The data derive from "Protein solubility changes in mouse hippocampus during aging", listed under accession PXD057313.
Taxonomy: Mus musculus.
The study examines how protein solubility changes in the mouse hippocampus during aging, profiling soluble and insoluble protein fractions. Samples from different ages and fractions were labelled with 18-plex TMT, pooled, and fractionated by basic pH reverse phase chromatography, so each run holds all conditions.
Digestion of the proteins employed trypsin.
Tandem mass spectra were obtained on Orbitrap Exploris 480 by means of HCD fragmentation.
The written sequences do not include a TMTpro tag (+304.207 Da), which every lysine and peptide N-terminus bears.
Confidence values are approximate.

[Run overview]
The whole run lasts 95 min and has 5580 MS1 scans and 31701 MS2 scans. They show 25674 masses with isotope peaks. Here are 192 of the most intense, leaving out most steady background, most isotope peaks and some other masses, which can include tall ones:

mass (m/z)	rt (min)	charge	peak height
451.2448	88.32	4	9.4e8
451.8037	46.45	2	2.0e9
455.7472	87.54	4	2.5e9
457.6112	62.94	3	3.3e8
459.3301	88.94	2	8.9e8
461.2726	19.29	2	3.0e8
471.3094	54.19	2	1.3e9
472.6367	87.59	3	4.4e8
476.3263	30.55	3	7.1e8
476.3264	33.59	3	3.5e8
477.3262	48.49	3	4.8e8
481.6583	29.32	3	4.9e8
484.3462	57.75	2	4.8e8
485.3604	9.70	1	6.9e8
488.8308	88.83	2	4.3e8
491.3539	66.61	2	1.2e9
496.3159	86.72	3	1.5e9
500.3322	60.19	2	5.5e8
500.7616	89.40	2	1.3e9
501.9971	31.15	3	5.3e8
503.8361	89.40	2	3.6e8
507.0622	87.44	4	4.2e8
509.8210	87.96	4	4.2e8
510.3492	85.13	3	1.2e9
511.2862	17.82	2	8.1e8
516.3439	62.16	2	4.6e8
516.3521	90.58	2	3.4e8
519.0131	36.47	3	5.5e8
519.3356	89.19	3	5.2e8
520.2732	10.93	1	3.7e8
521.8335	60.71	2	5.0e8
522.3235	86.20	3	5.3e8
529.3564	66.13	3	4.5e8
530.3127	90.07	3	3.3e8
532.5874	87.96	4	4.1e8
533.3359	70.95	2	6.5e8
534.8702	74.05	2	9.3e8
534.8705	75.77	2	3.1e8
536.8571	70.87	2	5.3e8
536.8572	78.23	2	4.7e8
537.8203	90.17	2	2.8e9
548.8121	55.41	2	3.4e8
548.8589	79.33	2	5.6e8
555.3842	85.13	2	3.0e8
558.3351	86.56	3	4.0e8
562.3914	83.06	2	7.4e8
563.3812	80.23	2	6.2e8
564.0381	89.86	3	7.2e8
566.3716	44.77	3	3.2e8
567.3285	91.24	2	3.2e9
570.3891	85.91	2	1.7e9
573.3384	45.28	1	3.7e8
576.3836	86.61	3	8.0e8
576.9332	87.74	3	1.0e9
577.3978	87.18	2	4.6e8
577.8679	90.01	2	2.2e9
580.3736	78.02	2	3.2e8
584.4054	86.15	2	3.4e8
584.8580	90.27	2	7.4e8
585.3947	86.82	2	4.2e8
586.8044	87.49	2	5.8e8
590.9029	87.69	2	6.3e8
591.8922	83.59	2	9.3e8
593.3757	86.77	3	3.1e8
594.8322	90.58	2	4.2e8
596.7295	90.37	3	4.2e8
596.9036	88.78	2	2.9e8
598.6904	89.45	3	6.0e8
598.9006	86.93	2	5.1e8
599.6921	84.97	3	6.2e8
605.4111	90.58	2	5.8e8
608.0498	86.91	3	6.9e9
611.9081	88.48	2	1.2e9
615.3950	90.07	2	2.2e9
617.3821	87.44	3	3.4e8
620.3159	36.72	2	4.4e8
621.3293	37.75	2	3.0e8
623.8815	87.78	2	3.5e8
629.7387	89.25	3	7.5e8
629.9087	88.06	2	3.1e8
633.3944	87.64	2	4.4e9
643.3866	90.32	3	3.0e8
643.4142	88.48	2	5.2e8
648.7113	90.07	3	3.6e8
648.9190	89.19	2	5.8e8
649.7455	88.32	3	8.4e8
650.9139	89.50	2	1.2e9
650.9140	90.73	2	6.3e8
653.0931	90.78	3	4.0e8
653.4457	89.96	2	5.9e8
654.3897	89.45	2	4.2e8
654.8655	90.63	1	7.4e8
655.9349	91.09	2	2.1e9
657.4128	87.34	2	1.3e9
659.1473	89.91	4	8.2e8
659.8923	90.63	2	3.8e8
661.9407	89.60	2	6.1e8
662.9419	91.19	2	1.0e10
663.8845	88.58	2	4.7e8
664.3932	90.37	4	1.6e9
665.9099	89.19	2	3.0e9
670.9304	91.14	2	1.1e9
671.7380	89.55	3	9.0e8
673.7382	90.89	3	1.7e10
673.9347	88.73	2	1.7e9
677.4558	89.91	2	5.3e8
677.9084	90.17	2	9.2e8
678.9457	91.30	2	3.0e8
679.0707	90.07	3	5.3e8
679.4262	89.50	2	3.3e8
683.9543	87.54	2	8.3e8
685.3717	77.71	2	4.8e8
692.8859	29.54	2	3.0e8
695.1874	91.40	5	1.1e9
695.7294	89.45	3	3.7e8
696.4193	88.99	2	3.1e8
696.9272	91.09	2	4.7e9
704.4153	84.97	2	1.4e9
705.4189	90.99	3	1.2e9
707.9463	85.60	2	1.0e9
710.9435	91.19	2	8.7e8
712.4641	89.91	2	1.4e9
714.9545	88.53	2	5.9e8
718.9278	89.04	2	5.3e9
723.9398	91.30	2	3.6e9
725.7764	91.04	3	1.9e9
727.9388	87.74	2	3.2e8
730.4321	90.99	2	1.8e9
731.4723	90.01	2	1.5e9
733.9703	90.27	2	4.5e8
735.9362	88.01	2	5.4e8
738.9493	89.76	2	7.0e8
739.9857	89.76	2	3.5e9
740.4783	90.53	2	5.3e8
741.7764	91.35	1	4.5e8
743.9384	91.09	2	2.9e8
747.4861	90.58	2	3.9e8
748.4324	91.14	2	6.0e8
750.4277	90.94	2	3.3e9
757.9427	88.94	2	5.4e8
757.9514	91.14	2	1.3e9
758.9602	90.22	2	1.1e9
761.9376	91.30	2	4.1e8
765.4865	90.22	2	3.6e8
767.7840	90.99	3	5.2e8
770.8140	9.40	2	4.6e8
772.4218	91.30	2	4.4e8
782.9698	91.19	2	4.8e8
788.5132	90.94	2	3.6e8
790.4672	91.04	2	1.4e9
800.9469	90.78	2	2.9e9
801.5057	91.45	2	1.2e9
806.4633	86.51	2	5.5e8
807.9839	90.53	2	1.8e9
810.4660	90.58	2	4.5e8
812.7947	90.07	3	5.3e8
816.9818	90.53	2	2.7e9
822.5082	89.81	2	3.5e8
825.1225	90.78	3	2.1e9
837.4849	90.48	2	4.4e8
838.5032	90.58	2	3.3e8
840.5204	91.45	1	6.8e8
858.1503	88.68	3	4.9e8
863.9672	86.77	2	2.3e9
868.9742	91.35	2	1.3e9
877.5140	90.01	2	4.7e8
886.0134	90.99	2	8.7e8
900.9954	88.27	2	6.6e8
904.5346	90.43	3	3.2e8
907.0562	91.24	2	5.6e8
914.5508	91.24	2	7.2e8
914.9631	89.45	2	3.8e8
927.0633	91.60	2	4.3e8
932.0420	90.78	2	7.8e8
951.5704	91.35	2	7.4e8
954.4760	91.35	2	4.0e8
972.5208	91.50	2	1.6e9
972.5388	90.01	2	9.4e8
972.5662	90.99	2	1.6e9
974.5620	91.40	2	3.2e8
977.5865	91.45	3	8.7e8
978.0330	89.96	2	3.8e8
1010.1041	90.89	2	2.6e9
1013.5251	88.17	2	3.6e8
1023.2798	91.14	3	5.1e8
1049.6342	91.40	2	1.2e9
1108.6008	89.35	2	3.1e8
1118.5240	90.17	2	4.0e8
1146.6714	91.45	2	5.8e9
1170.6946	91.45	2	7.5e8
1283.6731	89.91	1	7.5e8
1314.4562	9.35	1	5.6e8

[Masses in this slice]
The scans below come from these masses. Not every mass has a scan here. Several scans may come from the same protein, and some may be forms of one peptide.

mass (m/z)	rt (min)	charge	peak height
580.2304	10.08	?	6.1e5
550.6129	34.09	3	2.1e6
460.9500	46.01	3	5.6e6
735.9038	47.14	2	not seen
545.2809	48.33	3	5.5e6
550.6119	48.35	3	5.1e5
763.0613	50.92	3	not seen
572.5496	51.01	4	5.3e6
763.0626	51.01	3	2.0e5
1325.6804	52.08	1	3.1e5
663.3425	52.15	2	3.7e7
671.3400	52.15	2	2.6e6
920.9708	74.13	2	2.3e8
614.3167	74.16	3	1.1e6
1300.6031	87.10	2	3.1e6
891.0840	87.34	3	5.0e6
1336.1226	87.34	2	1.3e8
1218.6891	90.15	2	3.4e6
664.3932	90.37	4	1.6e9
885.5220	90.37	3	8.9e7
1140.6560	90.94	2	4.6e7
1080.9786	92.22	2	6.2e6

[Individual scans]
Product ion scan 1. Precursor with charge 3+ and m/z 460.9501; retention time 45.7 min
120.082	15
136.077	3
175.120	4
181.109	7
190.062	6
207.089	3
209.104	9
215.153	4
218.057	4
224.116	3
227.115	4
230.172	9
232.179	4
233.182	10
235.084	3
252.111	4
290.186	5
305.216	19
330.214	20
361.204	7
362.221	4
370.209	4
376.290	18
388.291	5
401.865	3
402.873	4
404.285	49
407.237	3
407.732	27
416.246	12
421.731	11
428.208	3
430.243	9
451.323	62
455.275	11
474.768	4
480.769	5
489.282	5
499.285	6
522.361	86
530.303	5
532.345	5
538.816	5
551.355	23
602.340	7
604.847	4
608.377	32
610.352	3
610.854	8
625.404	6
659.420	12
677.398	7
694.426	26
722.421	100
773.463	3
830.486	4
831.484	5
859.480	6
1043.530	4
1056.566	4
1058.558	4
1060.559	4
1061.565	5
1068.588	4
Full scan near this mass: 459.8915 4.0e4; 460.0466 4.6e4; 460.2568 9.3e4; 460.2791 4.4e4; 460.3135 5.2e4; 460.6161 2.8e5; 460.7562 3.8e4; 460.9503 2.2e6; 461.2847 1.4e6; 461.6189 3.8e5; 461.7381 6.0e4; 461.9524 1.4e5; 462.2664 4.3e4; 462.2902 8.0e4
Identified fragments: 451.32 y1 +K | 522.36 y2 +A | 659.42 y3 +H | 330.21 y3²⁺ | 773.46 y4 +N | 830.49 y5 +G | 489.28 y6²⁺ +F | 404.29 b1 +V | 551.36 b2 +F | 608.38 b3 +G | 722.42 b4 +N | 859.48 b5 +H | 430.24 b5²⁺ | 407.24 y5-NH3²⁺ | 480.77 y6-NH3²⁺ | 421.73 b5-NH3²⁺ | 376.29 a1 | 694.43 a4 | 831.48 a5 | 455.28 prec-NH3³⁺ | 181.11 internal HA-CO | 209.10 internal HA | 224.12 internal NH-CO | 252.11 internal NH | 120.08 imm F | 305.22 whole tag
First choice: VFGNHAK (99%)

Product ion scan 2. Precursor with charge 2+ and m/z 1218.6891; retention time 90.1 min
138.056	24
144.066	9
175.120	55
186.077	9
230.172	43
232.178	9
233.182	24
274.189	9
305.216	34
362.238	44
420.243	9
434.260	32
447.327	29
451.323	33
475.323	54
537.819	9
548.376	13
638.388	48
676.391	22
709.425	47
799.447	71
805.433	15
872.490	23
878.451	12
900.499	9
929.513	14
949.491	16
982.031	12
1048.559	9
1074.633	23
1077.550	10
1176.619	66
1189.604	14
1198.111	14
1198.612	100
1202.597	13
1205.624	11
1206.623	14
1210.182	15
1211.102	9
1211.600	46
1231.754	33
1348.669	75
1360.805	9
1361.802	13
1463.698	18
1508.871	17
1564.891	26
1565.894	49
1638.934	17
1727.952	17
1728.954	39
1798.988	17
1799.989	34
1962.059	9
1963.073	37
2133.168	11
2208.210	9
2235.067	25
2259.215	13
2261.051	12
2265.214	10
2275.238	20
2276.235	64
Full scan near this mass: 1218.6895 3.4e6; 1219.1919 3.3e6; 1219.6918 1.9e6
Identified fragments: 175.12 y1 +R | 799.45 y7 | 1231.75 y8 +K | 1360.81 y9 +E | 1564.89 y11 +GF | 1727.95 y12 +Y | 1798.99 y13 +A | 1962.06 y14 +Y | 362.24 b1 +G | 475.32 b2 +I | 638.39 b3 +Y | 709.43 b4 +A | 872.49 b5 +Y | 929.51 b6 +G | 1205.62 b8 +FE | 447.33 a2 | 1210.18 prec-NH3²⁺ | 305.22 whole tag | 1206.62 b8 M+1 | 1361.80 y9 M+1 | 1565.89 y11 M+1 | 1799.99 y13 M+1
First choice: GIYAYGFEKPSAIQQR (99%)

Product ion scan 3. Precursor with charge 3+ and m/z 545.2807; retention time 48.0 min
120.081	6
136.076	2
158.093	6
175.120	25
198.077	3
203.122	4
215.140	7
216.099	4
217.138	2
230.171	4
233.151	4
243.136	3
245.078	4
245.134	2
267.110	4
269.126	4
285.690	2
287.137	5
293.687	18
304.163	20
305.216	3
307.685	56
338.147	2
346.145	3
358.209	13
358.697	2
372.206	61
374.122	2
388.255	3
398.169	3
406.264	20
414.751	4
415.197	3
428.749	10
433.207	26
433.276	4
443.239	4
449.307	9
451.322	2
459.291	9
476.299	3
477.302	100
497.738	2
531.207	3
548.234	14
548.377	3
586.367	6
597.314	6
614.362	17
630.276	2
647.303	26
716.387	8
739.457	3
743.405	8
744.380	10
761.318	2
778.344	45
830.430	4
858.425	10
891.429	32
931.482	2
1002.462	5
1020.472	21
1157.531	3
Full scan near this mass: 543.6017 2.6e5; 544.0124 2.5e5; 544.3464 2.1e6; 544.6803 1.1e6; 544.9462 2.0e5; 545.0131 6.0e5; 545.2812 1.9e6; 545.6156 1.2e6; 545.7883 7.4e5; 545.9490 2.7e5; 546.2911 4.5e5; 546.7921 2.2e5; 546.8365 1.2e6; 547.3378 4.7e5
Identified fragments: 175.12 y1 +R | 304.16 y2 +E | 433.21 y3 +E | 548.23 y4 +D | 647.30 y5 +V | 778.34 y6 +M | 891.43 y7 +I | 1020.47 y8 +E | 1157.53 y9 +H | 406.26 b1 +T | 477.30 b2 +A | 614.36 b3 +H | 307.69 b3²⁺ | 743.41 b4 +E | 372.21 b4²⁺ | 428.75 b5²⁺ +I | 158.09 y1-NH3 | 287.14 y2-NH3 | 415.20 y3-H2O | 531.21 y4-NH3 | 630.28 y5-NH3 | 761.32 y6-NH3 | 1002.46 y8-H2O | 459.29 b2-H2O | 449.31 a2 | 586.37 a3 | 215.14 internal EI-CO | 217.14 internal IM-CO | 243.14 internal EI | 245.08 internal DE | 245.13 internal IM | 267.11 internal HE | 338.15 internal AHE | 346.15 internal MVD | 374.12 internal DEE | 305.22 whole tag
First choice: TAHEIMVDEER (99%)

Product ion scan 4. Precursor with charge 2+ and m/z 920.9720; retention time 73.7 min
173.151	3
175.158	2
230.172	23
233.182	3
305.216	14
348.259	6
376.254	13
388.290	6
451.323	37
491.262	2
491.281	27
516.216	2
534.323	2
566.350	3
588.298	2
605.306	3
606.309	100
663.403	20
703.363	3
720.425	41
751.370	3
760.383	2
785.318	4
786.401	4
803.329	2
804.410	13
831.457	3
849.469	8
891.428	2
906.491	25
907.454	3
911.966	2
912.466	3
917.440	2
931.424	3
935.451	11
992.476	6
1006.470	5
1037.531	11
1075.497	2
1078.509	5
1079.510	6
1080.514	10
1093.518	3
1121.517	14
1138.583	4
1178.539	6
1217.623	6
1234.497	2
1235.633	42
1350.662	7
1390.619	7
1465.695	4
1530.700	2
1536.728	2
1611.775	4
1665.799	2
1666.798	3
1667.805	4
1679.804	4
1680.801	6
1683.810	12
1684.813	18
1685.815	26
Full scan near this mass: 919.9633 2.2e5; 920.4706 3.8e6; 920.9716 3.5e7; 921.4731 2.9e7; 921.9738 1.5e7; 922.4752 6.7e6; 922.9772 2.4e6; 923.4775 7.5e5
Identified fragments: 451.32 y1 +K | 566.35 y2 +D | 663.40 y3 +P | 720.43 y4 +G | 849.47 y5 +E | 906.49 y6 +G | 1037.53 y7 +M | 1138.58 y8 +T | 1235.63 y9 +P | 1350.66 y10 +D | 1465.70 y11 +D | 376.25 b1 +A | 491.28 b2 +D | 606.31 b3 +D | 703.36 b4 +P | 804.41 b5 +T | 935.45 b6 +M | 992.48 b7 +G | 1121.52 b8 +E | 1178.54 b9 +G | 1390.62 b11 +PD | 831.46 y5-H2O | 1217.62 y9-H2O | 588.30 b3-H2O | 786.40 b5-H2O | 917.44 b6-H2O | 348.26 a1 | 907.45 a6 | 1093.52 a8 | 911.97 prec-H2O²⁺ | 912.47 prec-NH3²⁺ | 516.22 internal PTMGE | 305.22 whole tag
First choice: ADDPTMGEGPDK (99%)

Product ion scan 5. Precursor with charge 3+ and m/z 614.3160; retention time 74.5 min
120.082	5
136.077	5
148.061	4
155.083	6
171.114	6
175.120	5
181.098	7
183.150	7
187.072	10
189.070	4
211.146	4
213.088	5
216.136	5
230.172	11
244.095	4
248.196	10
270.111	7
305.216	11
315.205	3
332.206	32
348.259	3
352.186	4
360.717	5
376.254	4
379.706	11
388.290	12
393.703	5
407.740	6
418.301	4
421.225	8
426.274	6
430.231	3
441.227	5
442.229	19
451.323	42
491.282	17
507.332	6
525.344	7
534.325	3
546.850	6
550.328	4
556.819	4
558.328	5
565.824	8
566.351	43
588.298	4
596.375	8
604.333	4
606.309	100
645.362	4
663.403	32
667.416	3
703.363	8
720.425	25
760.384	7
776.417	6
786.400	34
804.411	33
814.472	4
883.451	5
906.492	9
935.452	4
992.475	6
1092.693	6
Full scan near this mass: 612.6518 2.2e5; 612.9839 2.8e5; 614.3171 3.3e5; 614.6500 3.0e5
Same neutral mass as scan 4, at another charge. Shared peaks include scan 4's b5, b6, b7, y1, y2, y3, y4 and y6.
Identified fragments: 451.32 y1 +K | 566.35 y2 +D | 663.40 y3 +P | 332.21 y3²⁺ | 720.43 y4 +G | 360.72 y4²⁺ | 906.49 y6 +GE | 376.25 b1 +A | 491.28 b2 +D | 606.31 b3 +D | 703.36 b4 +P | 804.41 b5 +T | 935.45 b6 +M | 992.48 b7 +G | 588.30 b3-H2O | 786.40 b5-H2O | 348.26 a1 | 776.42 a5 | 155.08 internal GP | 187.07 internal GE | 189.07 internal MG | 213.09 internal DP | 244.10 internal GEG | 270.11 internal GPD | 305.22 whole tag
First choice: ADDPTMGEGPDK (99%)

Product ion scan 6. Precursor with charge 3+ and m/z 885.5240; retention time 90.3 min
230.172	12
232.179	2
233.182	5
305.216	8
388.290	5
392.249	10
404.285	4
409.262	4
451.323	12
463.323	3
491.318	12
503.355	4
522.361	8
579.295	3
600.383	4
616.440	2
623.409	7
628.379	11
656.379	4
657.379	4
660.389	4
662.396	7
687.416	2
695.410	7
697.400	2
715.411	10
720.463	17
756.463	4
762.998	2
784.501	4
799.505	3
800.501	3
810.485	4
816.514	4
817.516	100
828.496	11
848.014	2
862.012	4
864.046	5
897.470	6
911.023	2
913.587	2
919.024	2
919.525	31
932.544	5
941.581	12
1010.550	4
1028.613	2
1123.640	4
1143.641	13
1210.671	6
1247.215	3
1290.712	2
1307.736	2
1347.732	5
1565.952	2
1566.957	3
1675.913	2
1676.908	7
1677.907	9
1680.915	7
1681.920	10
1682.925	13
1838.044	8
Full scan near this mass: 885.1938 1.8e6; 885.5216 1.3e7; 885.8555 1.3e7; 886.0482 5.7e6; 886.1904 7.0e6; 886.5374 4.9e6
Identified fragments: 451.32 y1 +K | 522.36 y2 +A | 623.41 y3 +T | 720.46 y4 +P | 817.52 y5 +P | 409.26 y5²⁺ | 932.54 y6 +D | 756.46 y8²⁺ +FK | 392.25 b1 +S | 491.32 b2 +V | 628.38 b3 +H | 715.41 b4 +S | 828.50 b5 +L | 941.58 b6 +I | 1028.61 b7 +S | 1143.64 b8 +D | 1290.71 b9 +F | 862.01 b10²⁺ +K | 1838.04 b11 +D | 919.53 b11²⁺ | 799.51 y5-H2O | 1123.64 y15-NH3²⁺ | 697.40 b4-H2O | 810.49 b5-H2O | 463.32 a2 | 600.38 a3 | 687.42 a4 | 800.50 a5 | 913.59 a6 | 695.41 internal DFK | 305.22 whole tag
First choice: SVHSLISDFKDPPTAK (99%)

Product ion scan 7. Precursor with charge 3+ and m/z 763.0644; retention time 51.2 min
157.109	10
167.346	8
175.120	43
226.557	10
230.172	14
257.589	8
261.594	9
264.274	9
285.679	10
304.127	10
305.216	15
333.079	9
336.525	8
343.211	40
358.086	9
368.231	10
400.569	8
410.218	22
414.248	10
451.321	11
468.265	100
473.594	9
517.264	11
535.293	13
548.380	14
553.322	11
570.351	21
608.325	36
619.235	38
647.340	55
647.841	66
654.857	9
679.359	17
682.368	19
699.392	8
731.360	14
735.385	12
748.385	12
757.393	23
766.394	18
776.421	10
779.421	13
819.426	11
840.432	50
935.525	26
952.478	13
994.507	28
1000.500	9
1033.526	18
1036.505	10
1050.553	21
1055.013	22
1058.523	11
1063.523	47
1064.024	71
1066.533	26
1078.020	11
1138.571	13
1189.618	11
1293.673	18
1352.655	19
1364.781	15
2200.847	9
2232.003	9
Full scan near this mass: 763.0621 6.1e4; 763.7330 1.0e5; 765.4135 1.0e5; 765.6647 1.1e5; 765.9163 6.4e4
Identified fragments: 175.12 y1 +R | 343.21 y3 +PA | 570.35 y5 +AR | 285.68 y5²⁺ | 699.39 y6 +E | 935.53 y8 +VH | 468.27 y8²⁺ | 1050.55 y9 +D | 1293.67 y12 +SGV | 647.34 y12²⁺ | 840.43 y16²⁺ | 608.33 b3 +STD | 679.36 b4 +A | 766.39 b5 +S | 994.51 b7 +LD | 1138.57 b9 +SG | 1352.66 b11 +VD | 157.11 y1-H2O | 553.32 y5-NH3 | 682.37 y6-NH3 | 819.43 y7-NH3 | 410.22 y7-NH3²⁺ | 1033.53 y9-NH3 | 517.26 y9-NH3²⁺ | 1189.62 y11-NH3 | 748.39 b5-H2O | 1063.52 b8-H2O | 757.39 prec-NH3³⁺ | 305.22 whole tag | 647.84 y12²⁺ M+1
First choice: STDASLDSGVDVHEARPAR (99%)

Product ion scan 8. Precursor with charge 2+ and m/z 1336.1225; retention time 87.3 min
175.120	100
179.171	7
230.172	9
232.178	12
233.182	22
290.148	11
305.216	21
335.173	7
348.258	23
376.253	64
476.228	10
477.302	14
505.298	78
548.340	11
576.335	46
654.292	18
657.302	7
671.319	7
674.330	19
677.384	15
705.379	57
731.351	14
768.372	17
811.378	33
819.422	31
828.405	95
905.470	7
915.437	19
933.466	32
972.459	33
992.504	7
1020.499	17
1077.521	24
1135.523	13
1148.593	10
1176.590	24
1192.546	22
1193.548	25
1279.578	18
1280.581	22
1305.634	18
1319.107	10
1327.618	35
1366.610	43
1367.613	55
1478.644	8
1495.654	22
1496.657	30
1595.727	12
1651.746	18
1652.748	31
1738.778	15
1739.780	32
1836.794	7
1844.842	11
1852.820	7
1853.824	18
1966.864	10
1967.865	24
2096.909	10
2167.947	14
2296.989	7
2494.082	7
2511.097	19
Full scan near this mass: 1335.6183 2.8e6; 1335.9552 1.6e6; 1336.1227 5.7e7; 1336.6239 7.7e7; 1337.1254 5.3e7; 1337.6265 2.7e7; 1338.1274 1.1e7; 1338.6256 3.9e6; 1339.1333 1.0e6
Identified fragments: 175.12 y1 +R | 290.15 y2 +D | 476.23 y3 +W | 674.33 y5 +PT | 731.35 y6 +G | 828.41 y7 +P | 915.44 y8 +S | 972.46 y9 +G | 1135.52 y10 +Y | 1192.55 y11 +G | 1279.58 y12 +S | 1366.61 y13 +S | 1495.65 y14 +E | 1651.75 y16 +GV | 1738.78 y17 +S | 1852.82 y18 +N | 1966.86 y19 +N | 376.25 b1 +A | 505.30 b2 +E | 576.34 b3 +A | 705.38 b4 +E | 819.42 b5 +N | 933.47 b6 +N | 1020.50 b7 +S | 1077.52 b8 +G | 1176.59 b9 +V | 1305.63 b10 +E | 657.30 y5-NH3 | 811.38 y7-NH3 | 1739.78 b15-NH3 | 348.26 a1 | 477.30 a2 | 548.34 a3 | 677.38 a4 | 905.47 a6 | 992.50 a7 | 1148.59 a9 | 1327.62 prec-NH3²⁺ | 654.29 internal PGPTWD | 305.22 whole tag | 1193.55 y11 M+1 | 1280.58 y12 M+1 | 1367.61 y13 M+1 | 1496.66 y14 M+1 | 1652.75 y16 M+1
First choice: AEAENNSGVESSGYGSPGPTWDR (99%)

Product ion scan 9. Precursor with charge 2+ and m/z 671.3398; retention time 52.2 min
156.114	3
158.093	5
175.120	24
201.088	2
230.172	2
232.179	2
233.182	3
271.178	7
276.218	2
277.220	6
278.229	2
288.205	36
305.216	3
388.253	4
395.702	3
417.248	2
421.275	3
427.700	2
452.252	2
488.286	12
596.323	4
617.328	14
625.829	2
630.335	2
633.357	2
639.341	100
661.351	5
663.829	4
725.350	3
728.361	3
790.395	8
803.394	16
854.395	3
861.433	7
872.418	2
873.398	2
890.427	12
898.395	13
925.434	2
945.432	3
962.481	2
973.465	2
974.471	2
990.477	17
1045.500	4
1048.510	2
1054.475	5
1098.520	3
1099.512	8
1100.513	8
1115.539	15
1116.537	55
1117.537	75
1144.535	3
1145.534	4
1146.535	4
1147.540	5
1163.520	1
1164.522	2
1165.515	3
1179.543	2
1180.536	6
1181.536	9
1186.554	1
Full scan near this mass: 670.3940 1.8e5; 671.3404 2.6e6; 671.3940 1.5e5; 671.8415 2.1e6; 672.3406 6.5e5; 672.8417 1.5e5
Identified fragments: 175.12 y1 +R | 288.21 y2 +I | 417.25 y3 +E | 488.29 y4 +A | 617.33 y5 +E | 803.39 y7 +GE | 890.43 y8 +S | 452.25 b1 +M(+15.99) | 725.35 b4 +SGE | 854.40 b5 +E | 925.43 b6 +A | 1054.48 b7 +E | 158.09 y1-NH3 | 271.18 y2-NH3 | 728.36 y6-H2O | 872.42 y8-H2O | 873.40 y8-NH3 | 661.35 b4-CH4SO | 790.40 b5-CH4SO | 861.43 b6-CH4SO | 990.48 b7-CH4SO | 639.34 prec-CH4SO²⁺ | 305.22 whole tag
First choice: M(+15.99)SGEEAEIR (99%)

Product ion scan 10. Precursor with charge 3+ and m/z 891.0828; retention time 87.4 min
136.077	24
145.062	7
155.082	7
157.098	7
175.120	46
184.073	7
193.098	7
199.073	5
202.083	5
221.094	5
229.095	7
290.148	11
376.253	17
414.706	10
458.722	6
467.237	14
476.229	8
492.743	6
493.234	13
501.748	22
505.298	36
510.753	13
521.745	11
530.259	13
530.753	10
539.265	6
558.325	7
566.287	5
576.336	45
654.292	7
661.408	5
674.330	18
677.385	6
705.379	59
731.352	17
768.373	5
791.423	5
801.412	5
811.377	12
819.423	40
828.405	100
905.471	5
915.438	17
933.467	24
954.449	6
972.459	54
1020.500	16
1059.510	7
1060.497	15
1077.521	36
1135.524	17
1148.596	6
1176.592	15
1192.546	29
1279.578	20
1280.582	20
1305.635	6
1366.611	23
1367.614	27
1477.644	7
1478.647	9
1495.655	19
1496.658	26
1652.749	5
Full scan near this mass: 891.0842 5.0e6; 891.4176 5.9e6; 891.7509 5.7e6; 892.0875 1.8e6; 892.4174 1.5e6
Same neutral mass as scan 8, at another charge and at about the same time. Recurring here: scan 8's y7, y8, y9, y10, y11, y12, y13 and y14.
Identified fragments: 175.12 y1 +R | 290.15 y2 +D | 476.23 y3 +W | 674.33 y5 +PT | 731.35 y6 +G | 828.41 y7 +P | 414.71 y7²⁺ | 915.44 y8 +S | 972.46 y9 +G | 1135.52 y10 +Y | 1192.55 y11 +G | 1279.58 y12 +S | 1366.61 y13 +S | 1495.66 y14 +E | 376.25 b1 +A | 505.30 b2 +E | 576.34 b3 +A | 705.38 b4 +E | 819.42 b5 +N | 933.47 b6 +N | 1020.50 b7 +S | 1077.52 b8 +G | 1176.59 b9 +V | 1305.64 b10 +E | 811.38 y7-NH3 | 954.45 y9-H2O | 1477.64 y14-H2O | 558.33 b3-H2O | 801.41 b5-H2O | 1059.51 b8-H2O | 1060.50 b8-NH3 | 677.39 a4 | 791.42 a5 | 905.47 a6 | 1148.60 a9 | 145.06 internal SG | 155.08 internal PG | 157.10 internal GV | 184.07 internal NS-H2O | 193.10 internal GY-CO | 202.08 internal NS | 221.09 internal GY | 229.10 internal NN | 539.27 internal PGPTW | 654.29 internal PGPTWD | 136.08 imm Y | 1280.58 y12 M+1 | 1367.61 y13 M+1 | 1478.65 y14-H2O M+1 | 1496.66 y14 M+1
First choice: AEAENNSGVESSGYGSPGPTWDR (99%)

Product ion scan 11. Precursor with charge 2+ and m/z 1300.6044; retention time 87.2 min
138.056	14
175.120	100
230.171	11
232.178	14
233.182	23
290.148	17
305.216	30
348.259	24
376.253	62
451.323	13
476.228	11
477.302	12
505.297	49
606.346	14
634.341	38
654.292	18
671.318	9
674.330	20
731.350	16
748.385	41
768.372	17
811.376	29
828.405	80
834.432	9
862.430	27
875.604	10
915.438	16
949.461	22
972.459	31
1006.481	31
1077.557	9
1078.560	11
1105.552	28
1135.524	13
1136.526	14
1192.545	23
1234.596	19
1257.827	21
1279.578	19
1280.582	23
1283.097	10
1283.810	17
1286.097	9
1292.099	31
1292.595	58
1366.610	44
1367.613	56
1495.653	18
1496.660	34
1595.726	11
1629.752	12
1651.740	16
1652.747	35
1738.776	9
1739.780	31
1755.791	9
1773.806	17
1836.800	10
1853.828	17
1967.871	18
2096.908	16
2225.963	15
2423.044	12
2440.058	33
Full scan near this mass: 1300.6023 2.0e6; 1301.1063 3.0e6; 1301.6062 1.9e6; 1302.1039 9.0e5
Identified fragments: 175.12 y1 +R | 290.15 y2 +D | 476.23 y3 +W | 674.33 y5 +PT | 731.35 y6 +G | 828.41 y7 +P | 915.44 y8 +S | 972.46 y9 +G | 1135.52 y10 +Y | 1192.55 y11 +G | 1279.58 y12 +S | 1366.61 y13 +S | 1495.65 y14 +E | 1651.74 y16 +GV | 1738.78 y17 +S | 376.25 b1 +A | 505.30 b2 +E | 634.34 b3 +E | 748.39 b4 +N | 862.43 b5 +N | 949.46 b6 +S | 1006.48 b7 +G | 1105.55 b8 +V | 1234.60 b9 +E | 811.38 y7-NH3 | 348.26 a1 | 477.30 a2 | 606.35 a3 | 834.43 a5 | 1077.56 a8 | 1292.10 prec-NH3²⁺ | 654.29 internal PGPTWD | 305.22 whole tag | 1078.56 a8 M+1 | 1136.53 y10 M+1 | 1280.58 y12 M+1 | 1292.60 prec-NH3²⁺ M+1 | 1367.61 y13 M+1
First choice: AEENNSGVESSGYGSPGPTWDR (99%)

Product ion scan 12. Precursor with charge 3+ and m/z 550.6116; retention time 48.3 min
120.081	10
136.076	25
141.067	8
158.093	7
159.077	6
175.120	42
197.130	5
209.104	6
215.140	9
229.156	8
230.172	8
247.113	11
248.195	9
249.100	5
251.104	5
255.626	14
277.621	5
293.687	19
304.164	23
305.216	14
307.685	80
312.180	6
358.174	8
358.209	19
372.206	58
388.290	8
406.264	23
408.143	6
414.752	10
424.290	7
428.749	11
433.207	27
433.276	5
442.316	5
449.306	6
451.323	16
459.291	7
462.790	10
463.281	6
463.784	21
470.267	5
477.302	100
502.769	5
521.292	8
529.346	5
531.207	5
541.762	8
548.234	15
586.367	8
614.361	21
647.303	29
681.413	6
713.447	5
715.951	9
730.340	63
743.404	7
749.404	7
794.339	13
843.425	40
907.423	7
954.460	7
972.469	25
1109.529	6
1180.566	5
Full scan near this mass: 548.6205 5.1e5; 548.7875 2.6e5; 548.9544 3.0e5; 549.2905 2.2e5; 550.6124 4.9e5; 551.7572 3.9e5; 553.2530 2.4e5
Against scan 3, this peptide measures about 15.99 Da heavier. Recurring here: scan 3's b4, b4²⁺, b5²⁺, y1, y2, y3, y4 and y5. Moved by the same mass: scan 3's y6 to 794.34, y7 to 907.42.
Identified fragments: 175.12 y1 +R | 304.16 y2 +E | 433.21 y3 +E | 548.23 y4 +D | 647.30 y5 +V | 794.34 y6 +M(+15.99) | 907.42 y7 +I | 406.26 b1 +T | 477.30 b2 +A | 614.36 b3 +H | 307.69 b3²⁺ | 743.40 b4 +E | 372.21 b4²⁺ | 428.75 b5²⁺ +I | 158.09 y1-NH3 | 531.21 y4-NH3 | 730.34 y6-CH4SO | 843.43 y7-CH4SO | 972.47 y8-CH4SO | 1109.53 y9-CH4SO | 1180.57 y10-CH4SO | 459.29 b2-H2O | 449.31 a2 | 586.37 a3 | 209.10 internal AH | 247.11 internal M(+15.99)V | 305.22 whole tag
First choice: TAHEIM(+15.99)VDEER (99%)

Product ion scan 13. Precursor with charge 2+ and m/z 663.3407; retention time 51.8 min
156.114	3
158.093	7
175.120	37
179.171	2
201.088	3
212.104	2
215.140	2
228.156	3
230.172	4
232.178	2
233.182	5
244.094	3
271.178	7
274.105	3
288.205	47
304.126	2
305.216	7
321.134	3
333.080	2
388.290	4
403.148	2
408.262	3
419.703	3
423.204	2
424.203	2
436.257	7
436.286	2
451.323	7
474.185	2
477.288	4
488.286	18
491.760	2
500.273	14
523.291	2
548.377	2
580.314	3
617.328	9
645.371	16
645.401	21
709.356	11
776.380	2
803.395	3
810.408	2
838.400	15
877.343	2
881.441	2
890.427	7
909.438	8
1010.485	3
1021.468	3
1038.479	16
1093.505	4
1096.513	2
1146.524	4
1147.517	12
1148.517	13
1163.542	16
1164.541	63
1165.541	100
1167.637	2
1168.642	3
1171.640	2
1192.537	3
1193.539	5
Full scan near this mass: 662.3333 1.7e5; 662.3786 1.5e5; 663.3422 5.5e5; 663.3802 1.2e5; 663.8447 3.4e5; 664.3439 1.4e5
Compared with scan 9, the neutral mass is about 16.00 Da lighter. Recurring here: that scan's y1, y2, y4, y5, y7 and y8. Shifted by that mass: that scan's b1 to 436.26, b4 to 709.36, b5 to 838.40, b6 to 909.44, b7 to 1038.48.
Identified fragments: 175.12 y1 +R | 288.21 y2 +I | 488.29 y4 +AE | 617.33 y5 +E | 803.40 y7 +GE | 890.43 y8 +S | 436.26 b1 +M | 523.29 b2 +S | 580.31 b3 +G | 709.36 b4 +E | 838.40 b5 +E | 909.44 b6 +A | 1038.48 b7 +E | 158.09 y1-NH3 | 271.18 y2-NH3 | 408.26 a1 | 810.41 a5 | 881.44 a6 | 1010.49 a7 | 274.11 internal SGE | 403.15 internal SGEE | 305.22 whole tag
First choice: MSGEEAEIR (99%)

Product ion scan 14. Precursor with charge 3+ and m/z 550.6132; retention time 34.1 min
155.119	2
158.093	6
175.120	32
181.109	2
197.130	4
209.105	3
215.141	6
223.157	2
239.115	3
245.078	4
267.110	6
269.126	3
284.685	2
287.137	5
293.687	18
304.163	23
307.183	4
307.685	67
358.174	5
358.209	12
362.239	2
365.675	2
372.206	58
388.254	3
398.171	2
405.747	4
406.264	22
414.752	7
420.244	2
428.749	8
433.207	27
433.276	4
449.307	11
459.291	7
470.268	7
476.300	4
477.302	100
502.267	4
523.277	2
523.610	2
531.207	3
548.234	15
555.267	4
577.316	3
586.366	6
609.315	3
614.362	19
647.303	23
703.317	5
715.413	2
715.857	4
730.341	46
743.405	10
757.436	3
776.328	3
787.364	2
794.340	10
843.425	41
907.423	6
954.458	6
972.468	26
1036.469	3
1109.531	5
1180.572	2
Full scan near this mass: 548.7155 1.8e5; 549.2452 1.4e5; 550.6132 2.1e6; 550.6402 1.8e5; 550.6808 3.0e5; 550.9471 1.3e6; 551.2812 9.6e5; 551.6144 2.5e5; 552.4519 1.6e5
The same precursor as scan 12, but 14 min earlier. Shared peaks include scan 12's b5²⁺, y1, y2, y3, y4, y5, y6 and y7.
Identified fragments: 175.12 y1 +R | 304.16 y2 +E | 433.21 y3 +E | 548.23 y4 +D | 647.30 y5 +V | 794.34 y6 +M(+15.99) | 907.42 y7 +I | 1036.47 y8 +E | 406.26 b1 +T | 477.30 b2 +A | 614.36 b3 +H | 307.69 b3²⁺ | 743.41 b4 +E | 372.21 b4²⁺ | 428.75 b5²⁺ +I | 502.27 b6²⁺ +M(+15.99) | 609.32 b8²⁺ +VD | 158.09 y1-NH3 | 287.14 y2-NH3 | 531.21 y4-NH3 | 730.34 y6-CH4SO | 776.33 y6-H2O | 843.43 y7-CH4SO | 972.47 y8-CH4SO | 1109.53 y9-CH4SO | 1180.57 y10-CH4SO | 459.29 b2-H2O | 449.31 a2 | 586.37 a3 | 715.41 a4 | 181.11 internal AH-CO | 209.11 internal AH | 239.12 internal HE-CO | 245.08 internal DE | 267.11 internal HE
First choice: TAHEIM(+15.99)VDEER (99%)

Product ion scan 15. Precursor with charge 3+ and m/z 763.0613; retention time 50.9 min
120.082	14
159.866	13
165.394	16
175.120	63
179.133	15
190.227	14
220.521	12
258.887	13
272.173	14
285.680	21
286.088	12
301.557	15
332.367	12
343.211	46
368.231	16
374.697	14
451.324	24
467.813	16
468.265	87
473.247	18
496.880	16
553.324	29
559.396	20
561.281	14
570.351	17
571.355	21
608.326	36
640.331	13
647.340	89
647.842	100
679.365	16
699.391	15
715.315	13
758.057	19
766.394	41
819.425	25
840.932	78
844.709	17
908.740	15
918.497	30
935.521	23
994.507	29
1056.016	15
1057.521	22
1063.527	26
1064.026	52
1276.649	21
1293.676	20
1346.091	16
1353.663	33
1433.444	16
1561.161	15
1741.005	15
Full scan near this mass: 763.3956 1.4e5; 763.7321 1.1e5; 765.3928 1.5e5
The same precursor as scan 7 and at about the same time. Shared peaks include that scan's y3, y5, y5²⁺, y6, y8, y8²⁺, y12 and y12²⁺.
Identified fragments: 175.12 y1 +R | 343.21 y3 +PA | 570.35 y5 +AR | 285.68 y5²⁺ | 699.39 y6 +E | 935.52 y8 +VH | 468.27 y8²⁺ | 1293.68 y12 | 647.34 y12²⁺ | 608.33 b3 +STD | 679.37 b4 +A | 766.39 b5 +S | 994.51 b7 +LD | 553.32 y5-NH3 | 819.43 y7-NH3 | 918.50 y8-NH3 | 1276.65 y12-NH3 | 1063.53 b8-H2O | 647.84 y12²⁺ M+1
First choice: STDASLDSGVDVHEARPAR (99%)

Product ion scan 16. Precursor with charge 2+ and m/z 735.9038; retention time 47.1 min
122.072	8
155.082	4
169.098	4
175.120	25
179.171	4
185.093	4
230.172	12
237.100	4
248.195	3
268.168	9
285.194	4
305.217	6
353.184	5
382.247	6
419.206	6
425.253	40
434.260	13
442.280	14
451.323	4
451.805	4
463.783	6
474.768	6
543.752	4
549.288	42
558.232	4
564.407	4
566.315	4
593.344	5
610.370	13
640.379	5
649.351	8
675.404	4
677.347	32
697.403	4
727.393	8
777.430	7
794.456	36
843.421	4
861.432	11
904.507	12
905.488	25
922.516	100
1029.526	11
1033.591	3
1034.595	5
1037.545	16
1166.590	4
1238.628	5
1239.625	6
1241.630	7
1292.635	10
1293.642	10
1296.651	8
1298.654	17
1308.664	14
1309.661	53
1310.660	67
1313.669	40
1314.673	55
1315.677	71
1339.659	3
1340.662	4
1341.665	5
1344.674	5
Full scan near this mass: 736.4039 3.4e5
Identified fragments: 175.12 y1 +R | 442.28 y4 +PGL | 610.37 y6 +PA | 697.40 y7 +S | 794.46 y8 +P | 922.52 y9 +Q | 1037.55 y10 +D | 434.26 b1 +E | 549.29 b2 +D | 677.35 b3 +Q | 861.43 b5 +PS | 1029.53 b7 +PA | 425.25 y4-NH3 | 593.34 y6-NH3 | 777.43 y8-NH3 | 904.51 y9-H2O | 905.49 y9-NH3 | 843.42 b5-H2O | 649.35 a3 | 727.39 prec-NH3²⁺ | 155.08 internal PG | 169.10 internal PA | 185.09 internal PS | 268.17 internal PGL | 353.18 internal PSPA | 305.22 whole tag
First choice: EDQPSPAPGLR (99%)

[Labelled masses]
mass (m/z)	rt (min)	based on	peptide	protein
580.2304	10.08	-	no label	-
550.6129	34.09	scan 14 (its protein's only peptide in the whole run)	TAHEIM(+15.99)VDEER	Mrpl1 (rests on one peptide)
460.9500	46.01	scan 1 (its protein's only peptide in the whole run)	VFGNHAK	Fam110b (rests on one peptide)
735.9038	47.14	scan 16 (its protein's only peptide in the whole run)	EDQPSPAPGLR	Pik3ip1 (rests on one peptide)
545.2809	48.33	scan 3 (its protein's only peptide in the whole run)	TAHEIMVDEER	Mrpl1 (rests on one peptide)
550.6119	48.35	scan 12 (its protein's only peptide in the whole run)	TAHEIM(+15.99)VDEER	Mrpl1 (rests on one peptide)
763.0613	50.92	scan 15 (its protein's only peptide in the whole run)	STDASLDSGVDVHEARPAR	Fam171a2 (rests on one peptide)
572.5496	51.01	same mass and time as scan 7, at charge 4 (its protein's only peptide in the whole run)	STDASLDSGVDVHEARPAR	Fam171a2 (rests on one peptide)
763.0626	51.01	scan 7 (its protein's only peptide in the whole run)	STDASLDSGVDVHEARPAR	Fam171a2 (rests on one peptide)
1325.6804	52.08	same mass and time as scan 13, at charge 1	MSGEEAEIR	Dhx9
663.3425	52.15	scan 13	MSGEEAEIR	Dhx9
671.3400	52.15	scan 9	M(+15.99)SGEEAEIR	Dhx9
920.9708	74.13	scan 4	ADDPTMGEGPDK	Stxbp1
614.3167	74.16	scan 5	ADDPTMGEGPDK	Stxbp1
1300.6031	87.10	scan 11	AEENNSGVESSGYGSPGPTWDR	Dhx9
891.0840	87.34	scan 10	AEAENNSGVESSGYGSPGPTWDR	a variant or close relative of Dhx9
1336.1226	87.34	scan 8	AEAENNSGVESSGYGSPGPTWDR	a variant or close relative of Dhx9
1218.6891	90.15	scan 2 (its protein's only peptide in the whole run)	GIYAYGFEKPSAIQQR	Eif4a1 (or a close relative) (rests on one peptide)
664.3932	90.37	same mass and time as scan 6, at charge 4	SVHSLISDFKDPPTAK	Stxbp1
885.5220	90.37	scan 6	SVHSLISDFKDPPTAK	Stxbp1
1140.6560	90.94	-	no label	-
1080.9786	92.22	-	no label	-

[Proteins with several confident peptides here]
- Scans 4, 5 and 6: 2 peptides of Syntaxin-binding protein 1 (Stxbp1, O08599). These scans cover residues 83-98 and 214-225 of its 594 residues.
- Scans 8, 9, 10, 11 and 13: 3 peptides of ATP-dependent RNA helicase A (Dhx9, O70133) or of its close relatives.